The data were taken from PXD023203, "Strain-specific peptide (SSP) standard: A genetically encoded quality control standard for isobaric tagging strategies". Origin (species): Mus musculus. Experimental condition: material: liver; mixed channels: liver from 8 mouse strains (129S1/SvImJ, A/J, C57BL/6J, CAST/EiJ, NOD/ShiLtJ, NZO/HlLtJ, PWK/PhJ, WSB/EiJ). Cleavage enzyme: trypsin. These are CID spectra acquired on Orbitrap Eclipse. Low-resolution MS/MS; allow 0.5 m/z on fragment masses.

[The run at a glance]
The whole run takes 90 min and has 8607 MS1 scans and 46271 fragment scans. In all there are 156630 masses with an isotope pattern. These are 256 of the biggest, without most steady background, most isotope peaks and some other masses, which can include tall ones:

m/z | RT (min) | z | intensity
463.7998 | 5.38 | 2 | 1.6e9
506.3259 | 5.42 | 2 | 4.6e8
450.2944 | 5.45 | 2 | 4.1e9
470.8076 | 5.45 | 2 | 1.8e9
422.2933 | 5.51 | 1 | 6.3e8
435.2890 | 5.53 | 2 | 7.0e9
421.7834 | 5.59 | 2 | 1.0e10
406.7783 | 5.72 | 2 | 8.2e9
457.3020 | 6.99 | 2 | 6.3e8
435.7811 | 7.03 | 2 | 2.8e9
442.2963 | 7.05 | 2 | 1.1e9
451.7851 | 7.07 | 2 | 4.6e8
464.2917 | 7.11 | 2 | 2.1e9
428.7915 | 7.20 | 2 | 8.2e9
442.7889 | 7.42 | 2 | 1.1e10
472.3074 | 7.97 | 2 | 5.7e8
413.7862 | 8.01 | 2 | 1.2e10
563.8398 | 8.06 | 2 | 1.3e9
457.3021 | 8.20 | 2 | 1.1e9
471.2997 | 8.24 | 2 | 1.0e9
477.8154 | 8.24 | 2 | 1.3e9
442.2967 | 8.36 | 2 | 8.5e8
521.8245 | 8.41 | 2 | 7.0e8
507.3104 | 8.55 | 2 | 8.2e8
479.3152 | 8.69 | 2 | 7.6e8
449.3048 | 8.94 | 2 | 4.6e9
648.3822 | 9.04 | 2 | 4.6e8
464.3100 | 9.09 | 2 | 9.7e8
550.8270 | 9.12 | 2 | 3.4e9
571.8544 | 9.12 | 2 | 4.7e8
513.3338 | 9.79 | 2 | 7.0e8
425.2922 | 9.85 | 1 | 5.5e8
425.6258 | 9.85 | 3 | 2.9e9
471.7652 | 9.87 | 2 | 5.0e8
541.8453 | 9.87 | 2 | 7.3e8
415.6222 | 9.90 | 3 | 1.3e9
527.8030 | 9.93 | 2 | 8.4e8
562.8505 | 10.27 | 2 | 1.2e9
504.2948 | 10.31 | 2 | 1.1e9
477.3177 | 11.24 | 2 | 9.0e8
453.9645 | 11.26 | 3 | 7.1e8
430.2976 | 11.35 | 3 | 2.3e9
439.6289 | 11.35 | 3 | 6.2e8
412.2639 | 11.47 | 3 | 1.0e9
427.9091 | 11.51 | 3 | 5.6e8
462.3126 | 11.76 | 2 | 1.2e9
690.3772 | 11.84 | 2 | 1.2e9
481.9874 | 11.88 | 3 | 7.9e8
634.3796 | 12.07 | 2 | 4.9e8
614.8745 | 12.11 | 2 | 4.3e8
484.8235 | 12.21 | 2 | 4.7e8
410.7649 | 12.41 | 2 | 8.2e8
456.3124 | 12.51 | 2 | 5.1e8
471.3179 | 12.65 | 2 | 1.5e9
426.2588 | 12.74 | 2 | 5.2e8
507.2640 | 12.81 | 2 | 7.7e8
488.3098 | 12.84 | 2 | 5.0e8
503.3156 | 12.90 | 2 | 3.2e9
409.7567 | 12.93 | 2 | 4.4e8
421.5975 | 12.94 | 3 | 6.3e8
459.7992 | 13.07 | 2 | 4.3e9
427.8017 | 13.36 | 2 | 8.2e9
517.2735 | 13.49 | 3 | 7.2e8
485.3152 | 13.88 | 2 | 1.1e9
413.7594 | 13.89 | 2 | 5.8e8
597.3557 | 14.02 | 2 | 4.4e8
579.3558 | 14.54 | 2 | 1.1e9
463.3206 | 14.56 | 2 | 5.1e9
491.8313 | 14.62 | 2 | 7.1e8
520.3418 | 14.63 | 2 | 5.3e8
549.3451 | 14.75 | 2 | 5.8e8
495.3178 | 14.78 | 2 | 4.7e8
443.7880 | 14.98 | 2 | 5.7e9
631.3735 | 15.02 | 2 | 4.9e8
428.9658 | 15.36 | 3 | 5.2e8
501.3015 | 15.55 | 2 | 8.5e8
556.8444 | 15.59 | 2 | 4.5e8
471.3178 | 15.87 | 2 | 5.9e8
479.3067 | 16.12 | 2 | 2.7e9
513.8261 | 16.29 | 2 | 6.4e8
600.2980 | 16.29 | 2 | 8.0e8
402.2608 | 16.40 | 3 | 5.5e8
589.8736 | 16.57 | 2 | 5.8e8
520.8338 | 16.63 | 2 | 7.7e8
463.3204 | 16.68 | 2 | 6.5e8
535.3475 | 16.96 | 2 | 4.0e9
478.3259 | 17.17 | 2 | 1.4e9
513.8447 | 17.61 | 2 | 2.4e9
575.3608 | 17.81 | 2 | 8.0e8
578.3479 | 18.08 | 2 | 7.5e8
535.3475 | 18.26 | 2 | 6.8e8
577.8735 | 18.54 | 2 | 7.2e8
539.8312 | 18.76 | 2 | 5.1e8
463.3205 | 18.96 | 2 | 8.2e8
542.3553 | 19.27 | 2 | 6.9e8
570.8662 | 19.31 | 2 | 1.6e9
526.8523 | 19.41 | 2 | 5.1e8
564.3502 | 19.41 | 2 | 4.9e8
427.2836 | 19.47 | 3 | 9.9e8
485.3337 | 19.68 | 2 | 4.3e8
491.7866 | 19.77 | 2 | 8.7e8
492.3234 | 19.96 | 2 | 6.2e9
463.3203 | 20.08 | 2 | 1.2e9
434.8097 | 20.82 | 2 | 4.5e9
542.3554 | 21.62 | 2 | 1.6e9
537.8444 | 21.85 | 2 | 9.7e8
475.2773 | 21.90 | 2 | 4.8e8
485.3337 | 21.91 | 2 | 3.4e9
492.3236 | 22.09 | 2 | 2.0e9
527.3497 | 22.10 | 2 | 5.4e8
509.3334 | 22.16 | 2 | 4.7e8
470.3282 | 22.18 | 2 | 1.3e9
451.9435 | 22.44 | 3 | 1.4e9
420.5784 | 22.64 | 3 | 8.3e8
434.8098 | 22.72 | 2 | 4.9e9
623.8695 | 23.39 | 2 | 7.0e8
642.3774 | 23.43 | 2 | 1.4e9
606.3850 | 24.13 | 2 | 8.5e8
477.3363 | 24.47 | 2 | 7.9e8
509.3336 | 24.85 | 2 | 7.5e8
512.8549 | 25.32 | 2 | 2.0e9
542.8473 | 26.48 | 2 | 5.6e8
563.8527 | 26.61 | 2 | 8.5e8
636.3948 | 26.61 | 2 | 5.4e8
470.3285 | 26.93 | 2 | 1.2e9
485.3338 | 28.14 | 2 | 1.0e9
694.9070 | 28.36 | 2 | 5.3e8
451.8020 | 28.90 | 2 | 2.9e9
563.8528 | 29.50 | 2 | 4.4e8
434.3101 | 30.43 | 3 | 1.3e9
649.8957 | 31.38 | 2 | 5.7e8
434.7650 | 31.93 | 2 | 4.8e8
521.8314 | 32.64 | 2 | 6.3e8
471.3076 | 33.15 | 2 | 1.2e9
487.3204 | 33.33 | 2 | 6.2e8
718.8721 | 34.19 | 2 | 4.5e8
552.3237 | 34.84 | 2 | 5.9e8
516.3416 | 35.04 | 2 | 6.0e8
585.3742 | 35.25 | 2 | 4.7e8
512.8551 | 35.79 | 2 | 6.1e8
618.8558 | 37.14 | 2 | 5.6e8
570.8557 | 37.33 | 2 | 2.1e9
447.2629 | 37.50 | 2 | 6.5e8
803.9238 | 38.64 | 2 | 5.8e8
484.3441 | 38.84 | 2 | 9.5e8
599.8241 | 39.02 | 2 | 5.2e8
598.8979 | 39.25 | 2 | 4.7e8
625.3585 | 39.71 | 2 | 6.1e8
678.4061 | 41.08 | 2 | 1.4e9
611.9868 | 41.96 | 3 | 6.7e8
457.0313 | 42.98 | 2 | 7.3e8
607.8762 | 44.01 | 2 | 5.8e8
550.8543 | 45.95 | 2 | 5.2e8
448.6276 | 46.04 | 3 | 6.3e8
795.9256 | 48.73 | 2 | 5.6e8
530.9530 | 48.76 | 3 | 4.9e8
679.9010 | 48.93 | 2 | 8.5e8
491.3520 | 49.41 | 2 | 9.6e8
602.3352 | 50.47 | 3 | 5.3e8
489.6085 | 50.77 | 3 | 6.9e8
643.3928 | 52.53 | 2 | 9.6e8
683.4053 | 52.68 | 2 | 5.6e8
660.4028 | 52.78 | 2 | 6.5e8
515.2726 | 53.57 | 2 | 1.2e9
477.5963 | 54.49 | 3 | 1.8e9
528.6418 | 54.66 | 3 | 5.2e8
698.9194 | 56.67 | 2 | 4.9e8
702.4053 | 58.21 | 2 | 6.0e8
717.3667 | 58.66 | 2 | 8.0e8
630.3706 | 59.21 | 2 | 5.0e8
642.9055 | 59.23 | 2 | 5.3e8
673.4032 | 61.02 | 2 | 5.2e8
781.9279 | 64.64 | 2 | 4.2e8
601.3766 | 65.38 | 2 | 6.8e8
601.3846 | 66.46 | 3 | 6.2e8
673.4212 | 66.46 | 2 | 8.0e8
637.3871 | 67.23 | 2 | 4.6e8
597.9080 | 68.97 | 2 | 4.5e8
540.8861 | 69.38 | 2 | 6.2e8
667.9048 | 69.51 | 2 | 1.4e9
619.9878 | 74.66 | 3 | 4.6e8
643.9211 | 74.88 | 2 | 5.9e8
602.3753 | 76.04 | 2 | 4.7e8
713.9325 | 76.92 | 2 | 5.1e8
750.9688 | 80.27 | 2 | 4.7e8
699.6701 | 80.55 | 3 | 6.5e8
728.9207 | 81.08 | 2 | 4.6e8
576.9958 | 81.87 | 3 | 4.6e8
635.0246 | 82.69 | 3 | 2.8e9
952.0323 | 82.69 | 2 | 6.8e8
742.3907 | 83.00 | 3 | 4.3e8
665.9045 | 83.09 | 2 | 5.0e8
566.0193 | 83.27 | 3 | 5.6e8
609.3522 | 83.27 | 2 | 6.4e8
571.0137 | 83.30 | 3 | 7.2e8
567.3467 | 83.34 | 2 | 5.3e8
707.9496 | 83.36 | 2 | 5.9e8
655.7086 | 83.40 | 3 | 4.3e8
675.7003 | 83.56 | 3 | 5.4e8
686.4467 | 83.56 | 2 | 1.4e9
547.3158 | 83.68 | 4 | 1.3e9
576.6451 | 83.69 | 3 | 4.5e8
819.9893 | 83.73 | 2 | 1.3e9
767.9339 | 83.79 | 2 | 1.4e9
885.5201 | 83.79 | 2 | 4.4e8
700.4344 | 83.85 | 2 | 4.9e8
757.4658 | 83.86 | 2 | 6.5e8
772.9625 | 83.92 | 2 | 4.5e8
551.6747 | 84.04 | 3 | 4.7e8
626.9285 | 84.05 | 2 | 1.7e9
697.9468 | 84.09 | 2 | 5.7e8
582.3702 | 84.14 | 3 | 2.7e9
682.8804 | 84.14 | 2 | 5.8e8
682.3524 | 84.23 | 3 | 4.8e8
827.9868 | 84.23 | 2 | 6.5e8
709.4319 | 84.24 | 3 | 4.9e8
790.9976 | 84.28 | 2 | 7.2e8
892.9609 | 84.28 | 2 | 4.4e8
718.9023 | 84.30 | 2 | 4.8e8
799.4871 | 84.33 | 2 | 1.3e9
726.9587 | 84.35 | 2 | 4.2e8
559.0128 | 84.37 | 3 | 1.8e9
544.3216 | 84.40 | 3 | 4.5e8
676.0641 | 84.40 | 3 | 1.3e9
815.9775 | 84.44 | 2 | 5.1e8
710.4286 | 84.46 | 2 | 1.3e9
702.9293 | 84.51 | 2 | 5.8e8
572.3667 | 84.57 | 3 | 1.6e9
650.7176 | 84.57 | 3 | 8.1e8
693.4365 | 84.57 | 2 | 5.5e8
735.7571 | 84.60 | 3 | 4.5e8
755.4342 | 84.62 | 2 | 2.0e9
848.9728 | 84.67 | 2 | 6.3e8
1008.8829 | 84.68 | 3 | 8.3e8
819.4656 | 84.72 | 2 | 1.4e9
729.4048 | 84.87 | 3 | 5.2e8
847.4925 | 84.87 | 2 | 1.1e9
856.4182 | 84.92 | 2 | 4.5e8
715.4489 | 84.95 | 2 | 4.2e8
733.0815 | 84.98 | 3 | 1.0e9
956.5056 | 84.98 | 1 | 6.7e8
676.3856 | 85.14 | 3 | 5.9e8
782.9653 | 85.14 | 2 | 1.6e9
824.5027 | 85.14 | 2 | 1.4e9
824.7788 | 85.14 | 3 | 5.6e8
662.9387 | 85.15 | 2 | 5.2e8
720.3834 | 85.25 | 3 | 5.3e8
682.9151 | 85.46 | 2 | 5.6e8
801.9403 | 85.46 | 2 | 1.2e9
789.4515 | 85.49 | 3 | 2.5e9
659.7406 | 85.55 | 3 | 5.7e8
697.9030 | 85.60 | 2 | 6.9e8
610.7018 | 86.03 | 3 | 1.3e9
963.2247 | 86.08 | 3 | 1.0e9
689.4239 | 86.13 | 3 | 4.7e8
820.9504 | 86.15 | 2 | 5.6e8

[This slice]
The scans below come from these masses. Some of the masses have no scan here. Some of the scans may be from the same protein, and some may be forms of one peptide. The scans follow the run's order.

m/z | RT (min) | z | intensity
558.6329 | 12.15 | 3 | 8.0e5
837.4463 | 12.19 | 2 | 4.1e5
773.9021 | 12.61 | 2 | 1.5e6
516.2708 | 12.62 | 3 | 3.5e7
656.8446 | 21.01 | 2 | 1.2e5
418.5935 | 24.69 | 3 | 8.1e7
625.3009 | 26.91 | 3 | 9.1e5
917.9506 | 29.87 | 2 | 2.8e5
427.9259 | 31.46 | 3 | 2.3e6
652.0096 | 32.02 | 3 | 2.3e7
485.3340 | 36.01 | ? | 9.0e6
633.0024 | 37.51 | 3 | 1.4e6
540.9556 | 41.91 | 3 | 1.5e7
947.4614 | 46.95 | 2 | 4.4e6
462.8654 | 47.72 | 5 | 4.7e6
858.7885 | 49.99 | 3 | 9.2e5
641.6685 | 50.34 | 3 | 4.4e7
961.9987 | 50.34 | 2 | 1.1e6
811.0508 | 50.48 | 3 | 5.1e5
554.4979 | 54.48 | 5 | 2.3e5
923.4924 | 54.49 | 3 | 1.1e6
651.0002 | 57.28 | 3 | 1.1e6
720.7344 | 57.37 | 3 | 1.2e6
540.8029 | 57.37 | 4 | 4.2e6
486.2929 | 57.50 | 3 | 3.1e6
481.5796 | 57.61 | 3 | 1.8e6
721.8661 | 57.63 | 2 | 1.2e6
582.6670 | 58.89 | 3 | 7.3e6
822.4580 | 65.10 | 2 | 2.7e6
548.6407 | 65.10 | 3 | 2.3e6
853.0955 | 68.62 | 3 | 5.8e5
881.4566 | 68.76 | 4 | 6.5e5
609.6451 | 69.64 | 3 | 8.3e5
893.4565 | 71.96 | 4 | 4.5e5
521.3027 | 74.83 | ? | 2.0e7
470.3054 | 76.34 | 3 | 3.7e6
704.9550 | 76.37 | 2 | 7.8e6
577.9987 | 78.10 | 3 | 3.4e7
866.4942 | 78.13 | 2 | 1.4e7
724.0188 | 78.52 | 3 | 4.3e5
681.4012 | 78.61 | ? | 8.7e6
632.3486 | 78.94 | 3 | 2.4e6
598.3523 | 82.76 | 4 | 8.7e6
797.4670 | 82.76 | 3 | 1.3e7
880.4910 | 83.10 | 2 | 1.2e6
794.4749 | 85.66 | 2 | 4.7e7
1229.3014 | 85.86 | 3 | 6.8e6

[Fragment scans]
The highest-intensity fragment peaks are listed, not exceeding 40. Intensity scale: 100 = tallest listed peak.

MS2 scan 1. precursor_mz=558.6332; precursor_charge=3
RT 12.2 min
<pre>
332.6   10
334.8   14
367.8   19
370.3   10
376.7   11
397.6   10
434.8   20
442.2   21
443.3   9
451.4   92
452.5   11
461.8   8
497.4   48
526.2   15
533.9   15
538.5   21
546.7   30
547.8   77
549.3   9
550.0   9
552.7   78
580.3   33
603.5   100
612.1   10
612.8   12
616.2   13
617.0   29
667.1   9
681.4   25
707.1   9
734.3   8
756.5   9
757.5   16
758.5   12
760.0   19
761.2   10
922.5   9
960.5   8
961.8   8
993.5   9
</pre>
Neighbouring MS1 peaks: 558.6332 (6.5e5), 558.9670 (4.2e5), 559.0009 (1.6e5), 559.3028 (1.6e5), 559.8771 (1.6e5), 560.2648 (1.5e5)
Interpretation: (tmtpro)-TGDESQATEK(tmtpro)
Match confidence: almost certain, 99%
What each peak is: y4(2+) at 376.7; y1 at 451.4; y1 iso1 at 452.5; b6(2+) at 461.8; b7(2+) at 497.4; b8(2+) at 547.8; y7(2+) at 549.3; precursor-H2O(3+) at 552.7; y2 at 580.3; b9-H2O(2+) at 603.5; b9(2+) at 612.8; y3 at 681.4; b6 at 922.5; b7 at 993.5

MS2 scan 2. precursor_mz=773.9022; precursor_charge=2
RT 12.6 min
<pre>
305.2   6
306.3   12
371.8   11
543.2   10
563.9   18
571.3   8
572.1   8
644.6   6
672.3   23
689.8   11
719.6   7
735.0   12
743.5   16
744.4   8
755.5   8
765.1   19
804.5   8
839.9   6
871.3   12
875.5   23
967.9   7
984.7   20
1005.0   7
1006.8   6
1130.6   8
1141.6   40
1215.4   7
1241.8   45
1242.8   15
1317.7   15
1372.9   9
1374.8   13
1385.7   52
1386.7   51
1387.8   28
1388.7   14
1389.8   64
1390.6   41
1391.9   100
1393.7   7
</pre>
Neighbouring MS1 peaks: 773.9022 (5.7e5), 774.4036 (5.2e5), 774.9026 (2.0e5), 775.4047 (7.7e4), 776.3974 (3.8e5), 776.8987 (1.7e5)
Interpretation: (tmtpro)-THEAQIQEMR
Match confidence: almost certain, 99%
What each peak is: y2 at 306.3; b2 at 543.2; y9(2+) at 571.3; a3 at 644.6; b3 at 672.3; b4 at 743.5; b4 iso1 at 744.4; precursor-H2O(2+) at 765.1; y6 at 804.5; b5 at 871.3; y7 at 875.5; b6 at 984.7; y9 at 1141.6; b8 at 1241.8; b8 iso1 at 1242.8; b9 at 1372.9

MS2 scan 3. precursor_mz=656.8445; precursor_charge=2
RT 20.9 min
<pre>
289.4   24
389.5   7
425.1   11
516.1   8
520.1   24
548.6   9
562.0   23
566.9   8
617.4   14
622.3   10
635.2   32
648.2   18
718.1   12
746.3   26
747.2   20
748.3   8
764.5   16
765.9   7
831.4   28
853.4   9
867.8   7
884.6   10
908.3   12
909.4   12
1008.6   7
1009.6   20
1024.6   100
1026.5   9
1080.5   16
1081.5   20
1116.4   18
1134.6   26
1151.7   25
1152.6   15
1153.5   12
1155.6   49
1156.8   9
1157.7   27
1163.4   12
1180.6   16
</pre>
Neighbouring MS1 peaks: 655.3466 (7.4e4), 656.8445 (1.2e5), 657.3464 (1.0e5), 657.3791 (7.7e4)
Interpretation: (tmtpro)-AQLEYDGGR
Match confidence: highly likely, 95%
What each peak is: y3 at 289.4; b3 at 617.4; precursor-H2O(2+) at 648.2; b4 at 746.3; b6 at 1024.6; b7 at 1081.5

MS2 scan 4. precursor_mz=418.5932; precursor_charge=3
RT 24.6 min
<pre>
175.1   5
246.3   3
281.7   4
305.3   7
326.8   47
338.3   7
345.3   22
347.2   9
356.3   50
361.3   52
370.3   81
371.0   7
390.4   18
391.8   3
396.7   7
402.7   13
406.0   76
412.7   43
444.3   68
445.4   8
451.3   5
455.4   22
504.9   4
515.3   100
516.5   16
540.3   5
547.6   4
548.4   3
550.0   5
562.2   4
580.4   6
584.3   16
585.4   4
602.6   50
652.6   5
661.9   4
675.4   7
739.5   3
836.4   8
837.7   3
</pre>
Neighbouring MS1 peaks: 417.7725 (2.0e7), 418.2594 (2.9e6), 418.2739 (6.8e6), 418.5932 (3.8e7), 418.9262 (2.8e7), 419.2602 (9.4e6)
Interpretation: (tmtpro)-IPSHAVVAR
Match confidence: almost certain, 99%
What each peak is: y1 at 175.1; y2 at 246.3; y6(2+) at 326.8; y3 at 345.3; b4-H2O(2+) or y7-H2O(2+) at 361.3; y7(2+) or b4(2+) at 370.3; a1 at 390.4; b5-H2O(2+) at 396.7; b5(2+) at 406.0; precursor-H2O(3+) at 412.7; y4 at 444.3; y4 iso1 at 445.4; b6(2+) at 455.4; b7(2+) at 504.9; y5 or b2 at 515.3; b8(2+) at 540.3; b3-H2O at 584.3; b3-H2O iso1 at 585.4; y8 at 836.4

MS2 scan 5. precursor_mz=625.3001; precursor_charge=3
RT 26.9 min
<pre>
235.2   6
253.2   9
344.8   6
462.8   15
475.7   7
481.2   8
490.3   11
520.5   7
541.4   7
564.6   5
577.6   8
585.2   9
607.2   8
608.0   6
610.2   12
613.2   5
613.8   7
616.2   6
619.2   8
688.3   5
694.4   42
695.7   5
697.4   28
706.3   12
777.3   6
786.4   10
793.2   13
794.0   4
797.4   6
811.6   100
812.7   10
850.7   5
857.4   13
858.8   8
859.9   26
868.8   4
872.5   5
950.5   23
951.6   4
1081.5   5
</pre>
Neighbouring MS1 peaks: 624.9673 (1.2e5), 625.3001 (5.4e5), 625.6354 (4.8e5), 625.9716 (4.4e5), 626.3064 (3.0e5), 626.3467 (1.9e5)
Interpretation: (tmtpro)-GQSEEDMVGRPMPH
Match confidence: almost certain, 99%
What each peak is: y2-H2O at 235.2; y2 at 253.2; y8(2+) at 462.8; y4 at 481.2; b2 at 490.3; y9(2+) at 520.5; b7(2+) at 541.4; y10(2+) at 585.2; b9-H2O(2+) at 610.2; b9(2+) or y5-H2O at 619.2; y6 at 694.4; b10(2+) at 697.4; b4 at 706.3; y7 at 793.2; b12(2+) at 811.6; b13(2+) at 859.9; b6 at 950.5; b6 iso1 at 951.6; b7 at 1081.5

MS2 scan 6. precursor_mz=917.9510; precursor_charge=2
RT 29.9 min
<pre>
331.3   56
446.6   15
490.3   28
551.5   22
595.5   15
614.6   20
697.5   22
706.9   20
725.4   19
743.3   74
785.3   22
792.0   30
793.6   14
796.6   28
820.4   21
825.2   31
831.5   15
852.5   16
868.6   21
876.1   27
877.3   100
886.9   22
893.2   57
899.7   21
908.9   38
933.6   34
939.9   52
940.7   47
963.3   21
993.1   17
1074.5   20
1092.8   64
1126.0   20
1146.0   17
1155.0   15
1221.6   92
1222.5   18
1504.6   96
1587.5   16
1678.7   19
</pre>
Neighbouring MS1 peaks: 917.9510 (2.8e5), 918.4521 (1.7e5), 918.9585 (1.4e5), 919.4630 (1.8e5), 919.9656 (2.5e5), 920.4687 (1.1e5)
Interpretation: (tmtpro)-QVMQGEDEPADGVR
Match confidence: highly likely, 90%
What each peak is: y3 at 331.3; y6 at 614.6; y7-H2O at 725.4; y7 at 743.3; a5 at 820.4; b5-NH3 at 831.5; precursor-H2O(2+) at 908.9; b7-H2O at 1074.5; b7 at 1092.8; b8 at 1221.6; b8 iso1 at 1222.5; b11 at 1504.6

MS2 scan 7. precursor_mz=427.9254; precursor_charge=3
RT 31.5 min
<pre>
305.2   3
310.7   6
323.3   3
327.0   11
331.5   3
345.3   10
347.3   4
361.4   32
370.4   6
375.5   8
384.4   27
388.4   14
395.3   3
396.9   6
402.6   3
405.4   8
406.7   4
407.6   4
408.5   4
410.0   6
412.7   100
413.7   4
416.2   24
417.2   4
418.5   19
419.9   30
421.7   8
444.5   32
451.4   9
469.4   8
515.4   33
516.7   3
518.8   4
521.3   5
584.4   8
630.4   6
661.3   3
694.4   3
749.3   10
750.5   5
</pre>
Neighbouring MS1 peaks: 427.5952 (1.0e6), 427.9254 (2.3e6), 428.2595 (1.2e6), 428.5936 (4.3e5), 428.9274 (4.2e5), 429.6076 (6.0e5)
Compared with scan 4, the neutral mass is about 28.00 Da heavier. The peaks in common include scan 4's y3, y4 and y6(2+). Shifted by that mass, divided by the ion's charge: that scan's b5(2+) to 419.9, b6(2+) to 469.4.
Interpretation: (tmtpro)-IPS(fo)HAVVAR
Match confidence: about even, 55%
What each peak is: y6(2+) at 327.0; y3 at 345.3; y7(2+) or b4(2+) at 384.4; b1 at 418.5; b5(2+) at 419.9; y4 at 444.5; b6(2+) at 469.4; y5 or b2 at 515.4; b3 at 630.4

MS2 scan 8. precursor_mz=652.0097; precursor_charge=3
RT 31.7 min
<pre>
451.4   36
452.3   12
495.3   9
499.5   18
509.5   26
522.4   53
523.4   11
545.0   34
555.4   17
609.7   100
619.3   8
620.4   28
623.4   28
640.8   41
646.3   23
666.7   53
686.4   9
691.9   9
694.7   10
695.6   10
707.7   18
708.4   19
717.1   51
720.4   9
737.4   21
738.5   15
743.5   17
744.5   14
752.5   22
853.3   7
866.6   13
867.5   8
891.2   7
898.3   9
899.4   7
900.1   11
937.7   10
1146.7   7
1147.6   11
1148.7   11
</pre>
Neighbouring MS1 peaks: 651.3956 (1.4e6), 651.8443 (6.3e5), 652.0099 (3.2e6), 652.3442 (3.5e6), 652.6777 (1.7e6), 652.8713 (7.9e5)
Interpretation: (tmtpro)-IHMGNC(cam)AENTAK(tmtpro)
Match confidence: almost certain, 99%
What each peak is: y1 at 451.4; y1 iso1 at 452.3; b6(2+) at 509.5; y2 at 522.4; y2 iso1 at 523.4; b7(2+) at 545.0; b2 at 555.4; b8(2+) at 609.7; y3 at 623.4; precursor-H2O(3+) at 646.3; b9(2+) at 666.7; b3 at 686.4; b10(2+) at 717.1; y4-NH3 at 720.4; y4 at 737.4; b4 at 743.5; b11(2+) at 752.5; y5 at 866.6; y5 iso1 at 867.5; y6 at 937.7

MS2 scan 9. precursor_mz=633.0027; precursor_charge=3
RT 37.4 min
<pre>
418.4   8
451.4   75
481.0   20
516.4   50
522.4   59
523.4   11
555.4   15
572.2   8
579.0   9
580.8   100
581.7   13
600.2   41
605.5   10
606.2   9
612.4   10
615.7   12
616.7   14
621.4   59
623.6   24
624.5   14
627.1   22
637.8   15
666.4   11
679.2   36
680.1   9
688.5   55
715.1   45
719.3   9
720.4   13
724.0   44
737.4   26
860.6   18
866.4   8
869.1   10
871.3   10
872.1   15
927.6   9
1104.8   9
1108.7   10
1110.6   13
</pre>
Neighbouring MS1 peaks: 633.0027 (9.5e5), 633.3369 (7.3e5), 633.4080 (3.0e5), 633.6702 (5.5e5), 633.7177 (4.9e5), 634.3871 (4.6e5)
Compared with scan 8, the neutral mass is about 57.02 Da lighter. The peaks in common include that scan's b2, y1, y2, y4 and y5. Shifted by that mass, divided by the ion's charge: scan 8's b6(2+) to 481.0, b7(2+) to 516.4, b8(2+) to 580.8, b9(2+) to 637.8, b10(2+) to 688.5.
Interpretation: (tmtpro)-IHMGNCAENTAK(tmtpro)
Match confidence: almost certain, 99%
What each peak is: b1 at 418.4; y1 at 451.4; b6(2+) at 481.0; b7(2+) at 516.4; y2 at 522.4; y2 iso1 at 523.4; b2 at 555.4; b8(2+) at 580.8; y3-H2O at 605.5; y9(2+) at 606.2; precursor-H2O(3+) at 627.1; b9(2+) at 637.8; b10(2+) at 688.5; b11-H2O(2+) at 715.1; y4-NH3 at 720.4; b11(2+) at 724.0; y4 at 737.4; y5 at 866.4

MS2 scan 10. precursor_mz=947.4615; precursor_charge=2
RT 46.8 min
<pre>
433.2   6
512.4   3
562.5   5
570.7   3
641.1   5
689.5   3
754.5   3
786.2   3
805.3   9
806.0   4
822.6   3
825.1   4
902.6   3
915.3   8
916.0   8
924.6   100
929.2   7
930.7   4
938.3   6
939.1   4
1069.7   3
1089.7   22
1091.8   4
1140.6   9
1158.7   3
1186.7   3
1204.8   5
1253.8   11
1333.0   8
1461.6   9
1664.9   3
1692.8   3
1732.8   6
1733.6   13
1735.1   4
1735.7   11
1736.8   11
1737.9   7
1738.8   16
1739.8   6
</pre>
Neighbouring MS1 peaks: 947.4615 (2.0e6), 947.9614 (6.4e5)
Interpretation: (tmtpro)-QEQDTYALS(fo)SYTR
Match confidence: less likely, 30%
Alternatives: (tmtpro)-QEQDTYALSS(fo)YTR (less likely, 30%); (tmtpro)-QEQDTYALSSYT(fo)R (less likely, 25%)
Same sequence; the site is what is uncertain.
What each peak is, assuming the first: b2 at 562.5; y5 at 641.1; y6 at 754.5; b4 at 805.3; b6 at 1069.7; y9 at 1089.7; b7 at 1140.6; y10-H2O at 1186.7; y10 at 1204.8; b8 at 1253.8; y11 at 1333.0; y12 at 1461.6

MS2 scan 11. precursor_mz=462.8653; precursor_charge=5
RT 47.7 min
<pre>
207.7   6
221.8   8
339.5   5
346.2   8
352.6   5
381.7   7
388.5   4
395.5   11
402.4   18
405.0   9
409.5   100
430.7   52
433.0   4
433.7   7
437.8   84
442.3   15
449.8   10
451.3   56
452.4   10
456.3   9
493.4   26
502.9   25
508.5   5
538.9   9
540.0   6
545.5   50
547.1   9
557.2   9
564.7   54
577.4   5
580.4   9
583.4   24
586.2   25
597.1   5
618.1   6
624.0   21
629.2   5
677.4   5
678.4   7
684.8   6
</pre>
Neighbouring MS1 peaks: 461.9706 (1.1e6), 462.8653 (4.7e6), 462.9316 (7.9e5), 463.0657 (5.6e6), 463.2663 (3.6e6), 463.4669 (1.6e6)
Interpretation: (tmtpro)-HISFHQEQGHQLLK(tmtpro)
Match confidence: almost certain, 98%
What each peak is: b1(2+) at 221.8; y3(2+) at 339.5; b4(2+) or b7(3+) at 395.5; b1 at 442.3; y1 at 451.3; y1 iso1 at 452.4; b10(3+) at 502.9; b11(3+) at 545.5; y11(3+) at 557.2; y7(2+) or y2 at 564.7; b7-H2O(2+) or b12(3+) at 583.4; y12(3+) at 586.2; y13(3+) at 624.0

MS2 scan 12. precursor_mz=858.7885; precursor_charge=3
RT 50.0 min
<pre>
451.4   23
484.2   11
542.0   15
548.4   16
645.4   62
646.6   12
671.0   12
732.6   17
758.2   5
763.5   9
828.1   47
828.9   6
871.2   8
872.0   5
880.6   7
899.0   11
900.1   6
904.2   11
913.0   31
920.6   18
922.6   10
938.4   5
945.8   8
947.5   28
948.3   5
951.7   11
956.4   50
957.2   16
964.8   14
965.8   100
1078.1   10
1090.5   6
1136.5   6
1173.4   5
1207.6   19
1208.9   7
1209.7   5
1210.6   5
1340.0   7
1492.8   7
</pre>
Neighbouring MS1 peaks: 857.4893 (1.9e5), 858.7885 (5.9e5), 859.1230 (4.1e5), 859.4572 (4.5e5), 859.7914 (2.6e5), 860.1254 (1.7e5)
Interpretation: (tmtpro)-DK(tmtpro)DDQEWESTSPPK(tmtpro)
Match confidence: almost certain, 99%
What each peak is: y1 at 451.4; b3(2+) at 484.2; b4(2+) at 542.0; y2 at 548.4; y3 at 645.4; y4 at 732.6; b7(2+) at 763.5; b8(2+) at 828.1; b10-H2O(2+) at 913.0; y6 at 920.6; b11-H2O(2+) at 956.4; b11(2+) at 965.8; y13(2+) at 1078.1; y10 at 1492.8

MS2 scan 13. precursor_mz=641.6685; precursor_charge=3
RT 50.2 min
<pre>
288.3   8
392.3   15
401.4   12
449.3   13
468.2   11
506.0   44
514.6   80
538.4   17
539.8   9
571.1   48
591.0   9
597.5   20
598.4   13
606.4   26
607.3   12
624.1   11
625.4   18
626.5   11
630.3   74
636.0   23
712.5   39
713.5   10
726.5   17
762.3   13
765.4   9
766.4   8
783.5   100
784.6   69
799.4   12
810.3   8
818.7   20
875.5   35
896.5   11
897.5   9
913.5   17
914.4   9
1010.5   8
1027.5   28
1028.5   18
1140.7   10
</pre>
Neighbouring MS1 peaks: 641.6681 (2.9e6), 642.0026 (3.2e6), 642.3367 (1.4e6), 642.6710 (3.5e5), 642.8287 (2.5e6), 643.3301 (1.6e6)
Interpretation: (tmtpro)-YEDSNNLGTSHLLR
Match confidence: almost certain, 99%
What each peak is: y2 at 288.3; y7(2+) at 392.3; y3 at 401.4; y8(2+) at 449.3; b1 at 468.2; y9(2+) at 506.0; b6(2+) at 514.6; y4 at 538.4; b7(2+) at 571.1; y11-H2O(2+) or b2 at 597.5; y11(2+) at 606.4; y5 at 625.4; precursor-H2O(3+) at 636.0; b3 at 712.5; b3 iso1 at 713.5; y6 at 726.5; b11(2+) at 762.3; y7-H2O at 765.4; y7 at 783.5; b4 at 799.4; b12(2+) at 818.7; y8 or b5-NH3 at 896.5; b5 at 913.5; b5 iso1 at 914.4; b6 at 1027.5; b6 iso1 at 1028.5; b7 at 1140.7

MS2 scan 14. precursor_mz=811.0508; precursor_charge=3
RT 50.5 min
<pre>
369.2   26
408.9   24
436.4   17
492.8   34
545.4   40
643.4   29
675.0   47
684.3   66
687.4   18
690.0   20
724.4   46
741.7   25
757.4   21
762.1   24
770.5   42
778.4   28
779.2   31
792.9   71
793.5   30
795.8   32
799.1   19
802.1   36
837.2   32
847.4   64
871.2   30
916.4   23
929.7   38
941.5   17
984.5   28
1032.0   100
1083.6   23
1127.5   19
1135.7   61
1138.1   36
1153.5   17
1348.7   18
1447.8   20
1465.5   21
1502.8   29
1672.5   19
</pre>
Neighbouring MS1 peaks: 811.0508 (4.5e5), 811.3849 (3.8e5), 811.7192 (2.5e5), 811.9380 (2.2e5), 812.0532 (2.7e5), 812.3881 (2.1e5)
Interpretation: (tmtpro)-MHSVGIC(cam)GSDVHYWEHGR
Match confidence: almost certain, 99%
What each peak is: y3 at 369.2; b5(2+) at 408.9; b1 at 436.4; y7(2+) at 492.8; a2 or b7(2+) at 545.4; y10(2+) at 643.4; b10(2+) at 675.0; y5 at 684.3; b11(2+) at 724.4; b12(2+) at 792.9; y14(2+) at 837.2; y6 at 847.4; b6 at 929.7; y7 at 984.5; b15(2+) at 1032.0; y8 at 1083.6; b10 at 1348.7; b11 at 1447.8; y12 at 1502.8

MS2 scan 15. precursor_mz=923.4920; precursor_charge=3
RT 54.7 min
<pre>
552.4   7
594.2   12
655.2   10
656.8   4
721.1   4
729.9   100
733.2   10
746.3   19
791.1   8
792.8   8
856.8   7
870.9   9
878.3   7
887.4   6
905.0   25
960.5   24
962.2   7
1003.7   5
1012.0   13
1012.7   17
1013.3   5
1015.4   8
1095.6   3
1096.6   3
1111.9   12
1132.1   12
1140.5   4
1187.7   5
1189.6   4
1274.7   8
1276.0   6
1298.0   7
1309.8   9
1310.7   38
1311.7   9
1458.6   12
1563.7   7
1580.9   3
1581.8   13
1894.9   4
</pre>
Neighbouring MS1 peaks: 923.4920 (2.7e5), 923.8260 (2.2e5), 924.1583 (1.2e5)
Interpretation: (tmtpro)-SSPPATDPGPVPSSPSQEPPTK(tmtpro)
Match confidence: almost certain, 99%
What each peak is: y2 at 552.4; y8(2+) at 594.2; b4-H2O at 655.2; y11(2+) at 729.9; y4 at 746.3; y14(2+) at 856.8; y15(2+) at 905.0; b7 at 960.5; b18(2+) at 1012.0; y17(2+) at 1013.3; y8 at 1187.7; y21(2+) at 1189.6; y9 at 1274.7; b11 at 1310.7; b11 iso1 at 1311.7; y11 at 1458.6; b14-H2O at 1563.7; b14 at 1581.8

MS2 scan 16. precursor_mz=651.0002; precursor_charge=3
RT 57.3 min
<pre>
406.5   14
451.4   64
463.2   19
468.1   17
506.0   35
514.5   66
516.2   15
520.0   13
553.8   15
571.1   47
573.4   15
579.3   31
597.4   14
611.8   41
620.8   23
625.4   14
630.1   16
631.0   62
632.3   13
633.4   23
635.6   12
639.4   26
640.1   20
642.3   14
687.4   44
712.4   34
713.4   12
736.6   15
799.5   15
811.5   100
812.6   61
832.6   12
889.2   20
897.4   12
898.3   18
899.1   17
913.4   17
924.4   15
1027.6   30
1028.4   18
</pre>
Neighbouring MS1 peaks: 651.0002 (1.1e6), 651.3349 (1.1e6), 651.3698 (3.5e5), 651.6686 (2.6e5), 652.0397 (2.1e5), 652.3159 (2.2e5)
Against scan 13, the neutral mass is about 28.00 Da heavier. The peaks in common include scan 13's b1, b3, b4, b5, b6, b7(2+) and y5. Shifted by that mass, divided by the ion's charge: that scan's b12(2+) to 832.6, y7 to 811.5, y7(2+) to 406.5, y8(2+) to 463.2, y9(2+) to 520.0.
Interpretation: (tmtpro)-YEDSNNLGT(fo)SHLLR
Match confidence: more likely than not, 75%
Alternatives: (tmtpro)-YEDSNNLGTS(fo)HLLR (less likely, 10%)
Same sequence; the site is what is uncertain.
What each peak is, assuming the first: y7(2+) at 406.5; y8(2+) at 463.2; b1 at 468.1; y9(2+) at 520.0; b7(2+) at 571.1; b2-H2O at 579.3; b2 at 597.4; y11(2+) at 620.8; y5 at 625.4; b3 at 712.4; b3 iso1 at 713.4; b4 at 799.5; y7 at 811.5; y7 iso1 at 812.6; b12(2+) at 832.6; b13(2+) at 889.2; b5 at 913.4; y8 at 924.4; b6 at 1027.6; b6 iso1 at 1028.4

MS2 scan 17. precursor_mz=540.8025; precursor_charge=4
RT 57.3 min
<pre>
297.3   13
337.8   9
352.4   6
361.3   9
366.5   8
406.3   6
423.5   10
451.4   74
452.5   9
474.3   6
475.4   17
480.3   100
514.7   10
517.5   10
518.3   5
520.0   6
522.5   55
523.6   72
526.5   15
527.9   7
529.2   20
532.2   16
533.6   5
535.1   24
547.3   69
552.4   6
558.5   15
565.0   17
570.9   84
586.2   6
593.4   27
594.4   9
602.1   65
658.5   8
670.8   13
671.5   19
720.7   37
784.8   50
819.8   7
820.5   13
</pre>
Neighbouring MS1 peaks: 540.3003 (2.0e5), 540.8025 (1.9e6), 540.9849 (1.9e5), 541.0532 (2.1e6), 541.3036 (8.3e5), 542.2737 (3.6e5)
Interpretation: (tmtpro)-AVAQGNLSSADVQAAK(tmtpro) with a sodium ion in place of a proton (+21.982 Da); the site is not settled
Match confidence: highly likely, 90%
What each peak is: y3(2+) at 297.3; y4(2+) at 361.3; b6(2+) at 423.5; y1 at 451.4; y1 iso1 at 452.5; b2 at 475.4; y2 at 522.5; b8(2+) at 523.6; y8(2+) at 558.5; y3 at 593.4; y3 iso1 at 594.4; y9(2+) at 602.1; y10(2+) at 658.5; b11(2+) at 670.8; b12(2+) at 720.7; b13(2+) at 784.8

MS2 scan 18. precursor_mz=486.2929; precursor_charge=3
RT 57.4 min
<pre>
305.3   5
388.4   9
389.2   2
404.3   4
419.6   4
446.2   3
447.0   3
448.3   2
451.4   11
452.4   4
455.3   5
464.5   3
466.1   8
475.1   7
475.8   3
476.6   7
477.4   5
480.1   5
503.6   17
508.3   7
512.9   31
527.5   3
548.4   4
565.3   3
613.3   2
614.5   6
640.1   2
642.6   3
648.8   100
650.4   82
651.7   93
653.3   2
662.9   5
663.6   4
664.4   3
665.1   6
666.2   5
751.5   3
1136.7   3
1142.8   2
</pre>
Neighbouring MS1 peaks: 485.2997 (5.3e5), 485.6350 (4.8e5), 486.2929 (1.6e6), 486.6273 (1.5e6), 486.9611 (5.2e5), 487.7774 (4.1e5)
Interpretation: (tmtpro)-FLTQS(fo)PK(tmtpro)
Match confidence: highly likely, 85%
Alternatives: (tmtpro)-VPGM(ox)SRGK(tmtpro) selected as M+1 (less likely, 5%)
The evidence is split between these peptides.
What each peak is, assuming the first: y1 at 451.4; b5(2+) at 455.3; y6(2+) at 503.6; y2 at 548.4; b2 at 565.3; y3 at 663.6

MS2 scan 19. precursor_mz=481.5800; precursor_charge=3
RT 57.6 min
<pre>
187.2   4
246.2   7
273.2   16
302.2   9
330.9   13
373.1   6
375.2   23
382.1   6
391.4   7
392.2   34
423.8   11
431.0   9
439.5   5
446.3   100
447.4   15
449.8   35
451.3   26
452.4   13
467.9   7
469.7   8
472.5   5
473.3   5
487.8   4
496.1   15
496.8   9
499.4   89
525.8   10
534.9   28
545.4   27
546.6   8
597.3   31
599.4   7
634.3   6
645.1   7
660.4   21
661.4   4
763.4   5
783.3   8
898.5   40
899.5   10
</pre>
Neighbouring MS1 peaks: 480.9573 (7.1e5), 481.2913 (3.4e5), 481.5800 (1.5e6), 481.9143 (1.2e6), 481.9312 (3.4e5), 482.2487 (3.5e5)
Interpretation: (tmtpro)-YEWDVAEAR
Match confidence: almost certain, 99%
What each peak is: y2 at 246.2; y5(2+) at 273.2; y6(2+) at 330.9; y3 at 375.2; b3(2+) at 392.2; y7(2+) at 423.8; y4 at 446.3; y4 iso1 at 447.4; b4(2+) at 449.8; b5(2+) at 499.4; b6-H2O(2+) at 525.8; b6(2+) at 534.9; y5 at 545.4; y5 iso1 at 546.6; b2 at 597.3; b7(2+) at 599.4; y6 at 660.4; y6 iso1 at 661.4; b3 at 783.3; b4 at 898.5; b4 iso1 at 899.5

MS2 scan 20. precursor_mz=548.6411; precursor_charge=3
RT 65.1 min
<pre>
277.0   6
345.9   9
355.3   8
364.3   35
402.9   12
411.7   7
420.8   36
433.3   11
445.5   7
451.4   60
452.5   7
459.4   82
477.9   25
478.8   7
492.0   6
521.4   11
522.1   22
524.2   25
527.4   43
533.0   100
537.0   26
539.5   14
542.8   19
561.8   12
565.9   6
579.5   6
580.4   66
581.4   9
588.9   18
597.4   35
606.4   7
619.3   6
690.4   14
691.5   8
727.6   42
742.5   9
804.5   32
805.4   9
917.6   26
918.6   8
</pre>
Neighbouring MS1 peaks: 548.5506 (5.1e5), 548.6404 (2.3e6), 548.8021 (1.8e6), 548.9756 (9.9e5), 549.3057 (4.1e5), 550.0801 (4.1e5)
Interpretation: (tmtpro)-QWANLM(ox)EK(tmtpro)
Match confidence: almost certain, 99%
What each peak is: b3(2+) at 345.9; y3(2+) at 364.3; b4(2+) at 402.9; y4-H2O(2+) at 411.7; y4(2+) at 420.8; b1 at 433.3; y1 at 451.4; y1 iso1 at 452.5; b5(2+) at 459.4; y5(2+) at 477.9; b6(2+) at 533.0; precursor-H2O(3+) at 542.8; y2 at 580.4; y2 iso1 at 581.4; b7(2+) at 597.4; y7(2+) at 606.4; b2 at 619.3; b3 at 690.4; y3 at 727.6; b4 at 804.5; b4 iso1 at 805.4; b5 at 917.6; b5 iso1 at 918.6

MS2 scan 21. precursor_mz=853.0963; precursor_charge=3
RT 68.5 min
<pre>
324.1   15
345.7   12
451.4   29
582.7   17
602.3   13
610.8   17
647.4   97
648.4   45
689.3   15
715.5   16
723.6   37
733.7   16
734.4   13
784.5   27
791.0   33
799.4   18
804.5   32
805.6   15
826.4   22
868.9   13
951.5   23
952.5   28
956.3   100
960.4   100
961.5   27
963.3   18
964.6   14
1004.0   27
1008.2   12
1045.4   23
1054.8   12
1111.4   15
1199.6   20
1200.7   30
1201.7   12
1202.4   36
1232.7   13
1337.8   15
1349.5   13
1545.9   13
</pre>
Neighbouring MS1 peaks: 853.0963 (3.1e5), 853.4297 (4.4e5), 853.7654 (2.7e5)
Interpretation: (tmtpro)-NQQEGVC(triox)PEGSIDNSPVK(tmtpro)
Match confidence: highly likely, 90%
What each peak is: y3(2+) at 324.1; y1 at 451.4; y9-NH3(2+) or y9-H2O(2+) at 602.3; y9(2+) at 610.8; y3 at 647.4; y3 iso1 at 648.4; y11(2+) at 723.6; y4 at 734.4; y12(2+) at 799.4; b4 at 804.5; b4 iso1 at 805.6; b15(2+) at 956.3; b6 at 960.4; b6 iso1 at 961.5; y6 at 963.3; b7 at 1111.4; y10 at 1349.5

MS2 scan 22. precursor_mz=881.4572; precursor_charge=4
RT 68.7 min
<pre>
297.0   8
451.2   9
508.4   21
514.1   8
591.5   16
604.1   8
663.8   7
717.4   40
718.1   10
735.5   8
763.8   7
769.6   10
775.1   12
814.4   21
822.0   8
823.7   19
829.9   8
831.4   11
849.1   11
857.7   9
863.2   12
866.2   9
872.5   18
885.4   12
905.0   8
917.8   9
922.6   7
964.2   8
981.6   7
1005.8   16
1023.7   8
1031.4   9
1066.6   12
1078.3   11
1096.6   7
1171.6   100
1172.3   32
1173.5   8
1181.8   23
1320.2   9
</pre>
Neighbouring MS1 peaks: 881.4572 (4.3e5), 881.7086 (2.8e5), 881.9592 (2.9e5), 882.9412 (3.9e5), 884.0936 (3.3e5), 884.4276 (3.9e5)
Interpretation: (tmtpro)-GNLQPAPAQPPGDPAAQASVSNGEDAGGGVGK(tmtpro)
Match confidence: highly likely, 90%
What each peak is: y1 at 451.2; y2 at 508.4; b9(2+) at 591.5; b4 at 717.4; y14(2+) at 769.6; b5 at 814.4; y7-H2O at 831.4; b6 at 885.4; y23(2+) at 1171.6; b9 at 1181.8

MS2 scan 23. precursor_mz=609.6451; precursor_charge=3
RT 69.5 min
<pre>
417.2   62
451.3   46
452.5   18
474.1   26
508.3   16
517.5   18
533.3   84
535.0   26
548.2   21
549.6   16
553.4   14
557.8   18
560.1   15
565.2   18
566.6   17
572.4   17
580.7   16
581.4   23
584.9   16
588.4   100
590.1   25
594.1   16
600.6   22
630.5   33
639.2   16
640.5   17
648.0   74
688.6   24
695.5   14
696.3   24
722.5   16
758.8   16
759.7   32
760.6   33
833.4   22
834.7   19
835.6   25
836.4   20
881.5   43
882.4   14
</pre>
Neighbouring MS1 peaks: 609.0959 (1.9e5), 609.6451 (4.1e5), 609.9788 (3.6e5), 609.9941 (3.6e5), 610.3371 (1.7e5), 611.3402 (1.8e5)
Interpretation: (tmtpro)-LDYHISVQNM(ox)MR
Match confidence: about even, 55%
Alternatives: (tmtpro)-LDYHISVQNMM(ox)R (about even, 40%)
Same sequence; the site is what is uncertain.
What each peak is, assuming the first: b4(2+) at 417.2; b6(2+) at 517.5; b2 at 533.3; y9(2+) or b7(2+) at 566.6; y10(2+) at 648.0; y5 at 695.5; b3 at 696.3; b4 at 833.4; y7 at 881.5; y7 iso1 at 882.4

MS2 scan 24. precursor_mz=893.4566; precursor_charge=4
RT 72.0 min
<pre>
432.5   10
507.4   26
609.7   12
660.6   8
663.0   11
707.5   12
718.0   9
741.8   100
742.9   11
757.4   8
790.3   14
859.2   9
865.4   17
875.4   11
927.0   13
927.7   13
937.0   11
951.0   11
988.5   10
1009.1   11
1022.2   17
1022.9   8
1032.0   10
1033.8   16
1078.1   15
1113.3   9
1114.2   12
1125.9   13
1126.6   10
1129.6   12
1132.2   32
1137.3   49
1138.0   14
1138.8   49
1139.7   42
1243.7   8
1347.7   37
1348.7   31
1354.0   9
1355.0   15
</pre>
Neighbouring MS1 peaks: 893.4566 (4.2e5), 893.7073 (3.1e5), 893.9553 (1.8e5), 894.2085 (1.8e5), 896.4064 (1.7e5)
Interpretation: (tmtpro)-SDSLRPALNSPVERPSPDLEEGEASVQTER selected as M+1
Match confidence: about even, 60%
What each peak is: b5(2+) at 432.5; b2 at 507.4; b4 at 707.5; b18(3+) at 741.8; y7 at 790.3; b23(3+) at 927.7; y28(3+) at 1022.2; y20(2+) at 1113.3; y12 at 1347.7; y12 iso1 at 1348.7

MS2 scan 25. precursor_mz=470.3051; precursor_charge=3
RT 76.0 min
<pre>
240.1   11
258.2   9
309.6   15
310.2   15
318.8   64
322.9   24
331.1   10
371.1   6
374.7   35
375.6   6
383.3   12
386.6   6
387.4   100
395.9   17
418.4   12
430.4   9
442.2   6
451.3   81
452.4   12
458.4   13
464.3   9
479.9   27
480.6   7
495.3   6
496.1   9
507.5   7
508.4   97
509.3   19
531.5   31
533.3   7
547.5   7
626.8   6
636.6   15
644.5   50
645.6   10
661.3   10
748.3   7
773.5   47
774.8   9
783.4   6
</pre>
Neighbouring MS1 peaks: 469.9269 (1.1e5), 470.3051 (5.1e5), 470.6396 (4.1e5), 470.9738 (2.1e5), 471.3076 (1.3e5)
Interpretation: (tmtpro)-LLLEQGK(tmtpro)
Match confidence: highly likely, 90%
What each peak is: y3(2+) at 318.8; b3(2+) at 322.9; y4(2+) at 383.3; b4(2+) at 387.4; b1 at 418.4; b5-H2O(2+) at 442.2; y1 at 451.3; y1 iso1 at 452.4; precursor-H2O(3+) at 464.3; b6(2+) at 479.9; y2 at 508.4; y2 iso1 at 509.3; b2 at 531.5; y3 at 636.6; b3 at 644.5; b3 iso1 at 645.6; b4 at 773.5

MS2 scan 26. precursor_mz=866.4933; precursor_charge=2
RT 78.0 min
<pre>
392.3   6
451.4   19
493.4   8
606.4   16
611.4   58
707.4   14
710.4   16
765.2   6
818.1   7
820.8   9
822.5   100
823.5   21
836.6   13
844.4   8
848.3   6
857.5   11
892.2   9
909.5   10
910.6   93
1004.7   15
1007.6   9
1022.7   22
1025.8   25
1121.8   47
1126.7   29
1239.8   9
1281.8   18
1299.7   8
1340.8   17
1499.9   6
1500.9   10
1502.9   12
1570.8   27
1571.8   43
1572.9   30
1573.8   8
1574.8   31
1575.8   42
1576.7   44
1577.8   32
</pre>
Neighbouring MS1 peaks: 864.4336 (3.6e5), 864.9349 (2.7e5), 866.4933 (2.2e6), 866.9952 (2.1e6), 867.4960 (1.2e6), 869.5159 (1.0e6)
Interpretation: (tmtpro)-STLTDSLVC(cam)K(tmtpro)
Match confidence: almost certain, 99%
What each peak is: b1 at 392.3; y1 at 451.4; b2 at 493.4; b3 at 606.4; y2 at 611.4; b4 at 707.4; y3 at 710.4; b5 at 822.5; precursor-H2O(2+) at 857.5; b6 at 909.5; y5 at 910.6; b7-H2O at 1004.7; y6-H2O at 1007.6; b7 at 1022.7; b8 at 1121.8; y7 at 1126.7; y8 at 1239.8; b9 at 1281.8; y9 at 1340.8

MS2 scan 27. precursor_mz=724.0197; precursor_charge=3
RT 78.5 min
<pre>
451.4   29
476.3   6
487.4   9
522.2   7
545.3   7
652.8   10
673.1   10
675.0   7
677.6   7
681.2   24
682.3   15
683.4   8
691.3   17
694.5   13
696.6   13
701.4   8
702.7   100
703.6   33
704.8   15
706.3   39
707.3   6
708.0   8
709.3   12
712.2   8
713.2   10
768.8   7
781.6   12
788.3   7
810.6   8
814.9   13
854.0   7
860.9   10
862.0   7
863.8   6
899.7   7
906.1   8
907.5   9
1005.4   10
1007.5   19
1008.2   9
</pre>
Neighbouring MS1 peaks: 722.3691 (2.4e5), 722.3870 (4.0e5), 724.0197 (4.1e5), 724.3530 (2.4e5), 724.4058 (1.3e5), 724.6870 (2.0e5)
Interpretation: (tmtpro)-M(ox)NM(ox)PYMDAVVHEIQR
Match confidence: more likely than not, 70%
Alternatives: (tmtpro)-M(ox)NMPYM(ox)DAVVHEIQR (less likely, 15%); (tmtpro)-MNM(ox)PYM(ox)DAVVHEIQR (less likely, 5%)
Same sequence; the site is what is uncertain.
What each peak is, assuming the first: y8(2+) at 476.3; y4 at 545.3; y11(2+) at 681.2; b3 at 713.2; y6 at 781.6

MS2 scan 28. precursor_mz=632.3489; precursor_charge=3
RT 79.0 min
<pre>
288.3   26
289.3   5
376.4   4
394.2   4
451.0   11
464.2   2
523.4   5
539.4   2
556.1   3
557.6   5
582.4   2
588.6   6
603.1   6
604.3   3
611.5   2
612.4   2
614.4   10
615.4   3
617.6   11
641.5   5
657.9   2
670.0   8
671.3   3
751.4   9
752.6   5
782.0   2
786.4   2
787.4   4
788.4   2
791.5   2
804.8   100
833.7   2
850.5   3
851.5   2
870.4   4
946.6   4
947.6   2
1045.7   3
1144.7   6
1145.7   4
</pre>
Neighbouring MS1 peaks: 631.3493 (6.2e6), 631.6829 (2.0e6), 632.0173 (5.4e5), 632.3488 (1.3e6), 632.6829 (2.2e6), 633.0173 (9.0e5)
Interpretation: (tmtpro)-GENLS(fo)LVVHGPGDIR
Match confidence: more likely than not, 75%
What each peak is: y2 at 288.3; y7(2+) at 376.4; y5-H2O at 539.4; y6 at 614.4; y6 iso1 at 615.4; b9(2+) at 641.5; b10(2+) at 670.0; y7 at 751.4; y7 iso1 at 752.6; b13(2+) at 804.8; y8 at 850.5; y8 iso1 at 851.5; b6 at 946.6; b6 iso1 at 947.6; b7 at 1045.7; b8 at 1144.7; b8 iso1 at 1145.7

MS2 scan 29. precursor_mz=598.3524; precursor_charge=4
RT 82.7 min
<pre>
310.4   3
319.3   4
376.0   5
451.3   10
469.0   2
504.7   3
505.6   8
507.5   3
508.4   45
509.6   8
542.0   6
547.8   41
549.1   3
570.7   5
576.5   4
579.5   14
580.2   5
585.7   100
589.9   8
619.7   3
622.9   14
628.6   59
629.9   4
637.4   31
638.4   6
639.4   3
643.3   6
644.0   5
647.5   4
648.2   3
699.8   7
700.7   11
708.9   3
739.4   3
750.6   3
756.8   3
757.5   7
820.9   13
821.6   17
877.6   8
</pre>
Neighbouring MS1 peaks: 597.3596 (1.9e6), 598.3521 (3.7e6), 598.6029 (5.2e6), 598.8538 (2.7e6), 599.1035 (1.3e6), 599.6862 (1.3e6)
Interpretation: (tmtpro)-K(tmtpro)GTDFQLNQLEGK(tmtpro)
Match confidence: almost certain, 99%
What each peak is: y1 at 451.3; y2 at 508.4; y2 iso1 at 509.6; b5(2+) at 579.5; y3 at 637.4; y3 iso1 at 638.4; y4 at 750.6; b9(2+) at 820.9; b10(2+) or b3-H2O at 877.6

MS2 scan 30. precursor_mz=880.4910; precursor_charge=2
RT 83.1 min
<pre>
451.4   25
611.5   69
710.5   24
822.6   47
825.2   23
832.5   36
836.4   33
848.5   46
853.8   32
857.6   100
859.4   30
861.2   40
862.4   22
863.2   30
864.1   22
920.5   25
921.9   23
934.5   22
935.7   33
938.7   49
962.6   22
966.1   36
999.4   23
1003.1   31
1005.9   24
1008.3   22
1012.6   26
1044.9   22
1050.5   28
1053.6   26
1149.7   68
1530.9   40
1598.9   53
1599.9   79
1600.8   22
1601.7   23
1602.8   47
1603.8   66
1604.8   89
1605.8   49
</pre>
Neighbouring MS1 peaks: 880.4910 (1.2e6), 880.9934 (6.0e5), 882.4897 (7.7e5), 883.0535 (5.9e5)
Compared with scan 26, this peptide measures about 28.00 Da heavier. Shared peaks include that scan's b5, y1, y2 and y3. Shifted by that mass: scan 26's b7 to 1050.5, b8 to 1149.7, y5 to 938.7.
Interpretation: (tmtpro)-STLTDS(fo)LVC(cam)K(tmtpro)
Match confidence: highly likely, 85%
What each peak is: y1 at 451.4; y2 at 611.5; y3 at 710.5; b5 at 822.6; y5 at 938.7; b7 at 1050.5; y6 at 1053.6; b8 at 1149.7

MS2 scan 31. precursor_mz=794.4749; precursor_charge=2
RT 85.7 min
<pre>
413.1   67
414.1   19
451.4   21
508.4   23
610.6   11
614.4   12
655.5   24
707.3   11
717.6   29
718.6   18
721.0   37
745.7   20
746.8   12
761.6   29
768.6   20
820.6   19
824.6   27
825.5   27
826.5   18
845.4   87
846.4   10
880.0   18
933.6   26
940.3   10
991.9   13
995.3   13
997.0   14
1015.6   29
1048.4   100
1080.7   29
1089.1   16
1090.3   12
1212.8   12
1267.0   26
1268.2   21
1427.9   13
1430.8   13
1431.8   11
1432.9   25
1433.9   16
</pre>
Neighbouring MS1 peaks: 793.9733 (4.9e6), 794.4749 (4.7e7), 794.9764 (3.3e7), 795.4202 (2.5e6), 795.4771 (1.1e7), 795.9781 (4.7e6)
Interpretation: (tmtpro)-AAEMLLFGK(tmtpro)
Match confidence: almost certain, 99%
What each peak is: y1 at 451.4; y2 at 508.4; y3 at 655.5; y4 at 768.6; b5 at 820.6; b6 at 933.6; b7 at 1080.7; y8 at 1212.8

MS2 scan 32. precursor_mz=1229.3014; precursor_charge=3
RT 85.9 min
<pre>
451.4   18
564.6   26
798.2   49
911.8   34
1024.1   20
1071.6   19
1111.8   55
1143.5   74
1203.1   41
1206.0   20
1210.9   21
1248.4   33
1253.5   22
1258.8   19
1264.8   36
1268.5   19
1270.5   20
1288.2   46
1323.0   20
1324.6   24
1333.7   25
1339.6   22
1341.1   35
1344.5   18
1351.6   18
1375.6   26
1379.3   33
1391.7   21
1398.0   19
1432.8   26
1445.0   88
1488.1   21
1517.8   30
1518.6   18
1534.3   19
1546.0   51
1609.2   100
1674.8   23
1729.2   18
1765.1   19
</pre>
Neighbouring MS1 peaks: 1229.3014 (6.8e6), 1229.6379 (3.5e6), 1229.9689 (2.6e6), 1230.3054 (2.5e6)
Interpretation: (tmtpro)-LSDFGQETSYIEDNSNQN(deam)GAVSLIFSLK(tmtpro)
Match confidence: about even, 45%
Alternatives: (tmtpro)-LSDFGQETSYIEDNSN(deam)QNGAVSLIFSLK(tmtpro) (less likely, 15%); (tmtpro)-LSDFGQETSYIEDN(deam)SNQNGAVSLIFSLK(tmtpro) (less likely, 15%); (tmtpro)-LSDFGQETSYIEDNSNQNGAVSLIFSLK(tmtpro) selected as M+1 (less likely, 5%)
A deamidated peptide is hard to tell from a heavier isotope of the unmodified one.
What each peak is, assuming the first: y1 at 451.4; y2 at 564.6; y5 at 911.8; y7 at 1111.8; b19(2+) at 1203.1; y8 at 1210.9; b21(2+) at 1288.2; b23-H2O(2+) at 1379.3; b10 at 1432.8; b24(2+) at 1445.0; b25(2+) at 1518.6; b11 at 1546.0; b12 at 1674.8; y14-H2O at 1765.1

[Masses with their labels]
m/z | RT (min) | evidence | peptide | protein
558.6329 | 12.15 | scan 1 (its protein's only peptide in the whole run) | (tmtpro)-TGDESQATEK(tmtpro) | Afm (rests on one peptide)
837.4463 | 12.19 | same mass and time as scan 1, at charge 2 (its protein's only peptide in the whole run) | (tmtpro)-TGDESQATEK(tmtpro) | Afm (rests on one peptide)
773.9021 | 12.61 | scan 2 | (tmtpro)-THEAQIQEMR | Myh9
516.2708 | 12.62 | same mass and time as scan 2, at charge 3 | (tmtpro)-THEAQIQEMR | Myh9
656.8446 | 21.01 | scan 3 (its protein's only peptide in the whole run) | (tmtpro)-AQLEYDGGR | Fgd4 (rests on one peptide)
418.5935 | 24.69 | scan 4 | (tmtpro)-IPSHAVVAR | Tf
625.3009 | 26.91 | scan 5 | (tmtpro)-GQSEEDMVGRPMPH | Xdh
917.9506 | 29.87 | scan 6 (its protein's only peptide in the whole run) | (tmtpro)-QVMQGEDEPADGVR | Adgrg3 (rests on one peptide)
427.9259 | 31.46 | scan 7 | (tmtpro)-IPS(fo)HAVVAR (uncertain) | Tf, if the peptide is right
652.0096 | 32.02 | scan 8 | (tmtpro)-IHMGNC(cam)AENTAK(tmtpro) | Acat1
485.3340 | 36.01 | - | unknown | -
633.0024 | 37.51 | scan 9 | (tmtpro)-IHMGNCAENTAK(tmtpro) | Acat1
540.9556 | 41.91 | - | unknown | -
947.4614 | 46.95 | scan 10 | (tmtpro)-QEQDTYALS(fo)SYTR (site uncertain) | Acat1
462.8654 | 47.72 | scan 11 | (tmtpro)-HISFHQEQGHQLLK(tmtpro) | Tpmt
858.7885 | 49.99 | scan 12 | (tmtpro)-DK(tmtpro)DDQEWESTSPPK(tmtpro) | Dap
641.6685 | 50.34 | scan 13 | (tmtpro)-YEDSNNLGTSHLLR | Uqcrc2
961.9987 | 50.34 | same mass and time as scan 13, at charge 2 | (tmtpro)-YEDSNNLGTSHLLR | Uqcrc2
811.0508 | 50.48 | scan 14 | (tmtpro)-MHSVGIC(cam)GSDVHYWEHGR | Sord
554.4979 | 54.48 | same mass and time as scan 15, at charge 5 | (tmtpro)-SSPPATDPGPVPSSPSQEPPTK(tmtpro) | Ubxn1
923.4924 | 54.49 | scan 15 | (tmtpro)-SSPPATDPGPVPSSPSQEPPTK(tmtpro) | Ubxn1
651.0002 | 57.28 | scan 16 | (tmtpro)-YEDSNNLGT(fo)SHLLR (site uncertain) | Uqcrc2
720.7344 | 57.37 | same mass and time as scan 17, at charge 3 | (tmtpro)-AVAQGNLSSADVQAAK(tmtpro), carrying a sodium ion in place of a proton (+21.982 Da) at an undetermined site | Uqcrc2
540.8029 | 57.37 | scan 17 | (tmtpro)-AVAQGNLSSADVQAAK(tmtpro) and a sodium ion in place of a proton (+21.982 Da), position not fixed by the fragments | Uqcrc2
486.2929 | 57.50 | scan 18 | (tmtpro)-FLTQS(fo)PK(tmtpro) | Lyst
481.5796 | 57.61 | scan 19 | (tmtpro)-YEWDVAEAR | Eef2
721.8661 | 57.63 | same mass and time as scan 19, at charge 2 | (tmtpro)-YEWDVAEAR | Eef2
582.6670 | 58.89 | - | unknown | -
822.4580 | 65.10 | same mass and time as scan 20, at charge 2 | (tmtpro)-QWANLM(ox)EK(tmtpro) | Apoe
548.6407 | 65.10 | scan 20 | (tmtpro)-QWANLM(ox)EK(tmtpro) | Apoe
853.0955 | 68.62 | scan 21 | (tmtpro)-NQQEGVC(triox)PEGSIDNSPVK(tmtpro) | Tf
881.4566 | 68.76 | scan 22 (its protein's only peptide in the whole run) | (tmtpro)-GNLQPAPAQPPGDPAAQASVSNGEDAGGGVGK(tmtpro) | Ubfd1 (rests on one peptide)
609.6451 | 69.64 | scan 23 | (tmtpro)-LDYHISVQNM(ox)MR (site uncertain) | Atp5pb
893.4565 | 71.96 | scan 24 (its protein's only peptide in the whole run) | (tmtpro)-SDSLRPALNSPVERPSPDLEEGEASVQTER selected as M+1 (uncertain) | Amfr, if the peptide is right (rests on one peptide)
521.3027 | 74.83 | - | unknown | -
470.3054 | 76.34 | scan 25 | (tmtpro)-LLLEQGK(tmtpro) | Cs (or a close relative)
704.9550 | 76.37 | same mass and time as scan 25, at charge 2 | (tmtpro)-LLLEQGK(tmtpro) | Cs (or a close relative)
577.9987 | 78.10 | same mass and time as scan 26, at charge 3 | (tmtpro)-STLTDSLVC(cam)K(tmtpro) | Eef2
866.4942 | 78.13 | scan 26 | (tmtpro)-STLTDSLVC(cam)K(tmtpro) | Eef2
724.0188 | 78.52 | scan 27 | (tmtpro)-M(ox)NM(ox)PYMDAVVHEIQR (site uncertain) | Cyp2e1
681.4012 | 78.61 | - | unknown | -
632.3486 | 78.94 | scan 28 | (tmtpro)-GENLS(fo)LVVHGPGDIR (uncertain) | Sord, if the peptide is right
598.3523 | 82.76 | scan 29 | (tmtpro)-K(tmtpro)GTDFQLNQLEGK(tmtpro) | Tf
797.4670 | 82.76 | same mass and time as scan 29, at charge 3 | (tmtpro)-K(tmtpro)GTDFQLNQLEGK(tmtpro) | Tf
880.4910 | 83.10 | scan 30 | (tmtpro)-STLTDS(fo)LVC(cam)K(tmtpro) | Eef2
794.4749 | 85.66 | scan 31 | (tmtpro)-AAEMLLFGK(tmtpro) | Eci2 (or a close relative)
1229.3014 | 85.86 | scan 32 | (tmtpro)-LSDFGQETSYIEDNSNQN(deam)GAVSLIFSLK(tmtpro) (uncertain) | Pah

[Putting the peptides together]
- Scans 4, 21 and 29: 3 peptides of Serotransferrin (Tf, Q921I1). These scans cover residues 122-134, 265-273 and 344-361 of its 697 residues. Scan 7 may belong here too.
- Scans 8, 9 and 10: 2 peptides of Acetyl-CoA acetyltransferase, mitochondrial (Acat1, Q8QZT1). These scans cover residues 188-199 and 206-218 of its 424 residues.
- Scans 13, 16 and 17: 2 peptides of Cytochrome b-c1 complex subunit 2, mitochondrial (Uqcrc2, Q9DB77). These scans cover residues 71-84 and 360-375 of its 453 residues.
- Scans 19, 26 and 30: 2 peptides of Elongation factor 2 (Eef2, P58252). These scans cover residues 33-42 and 639-647 of its 858 residues.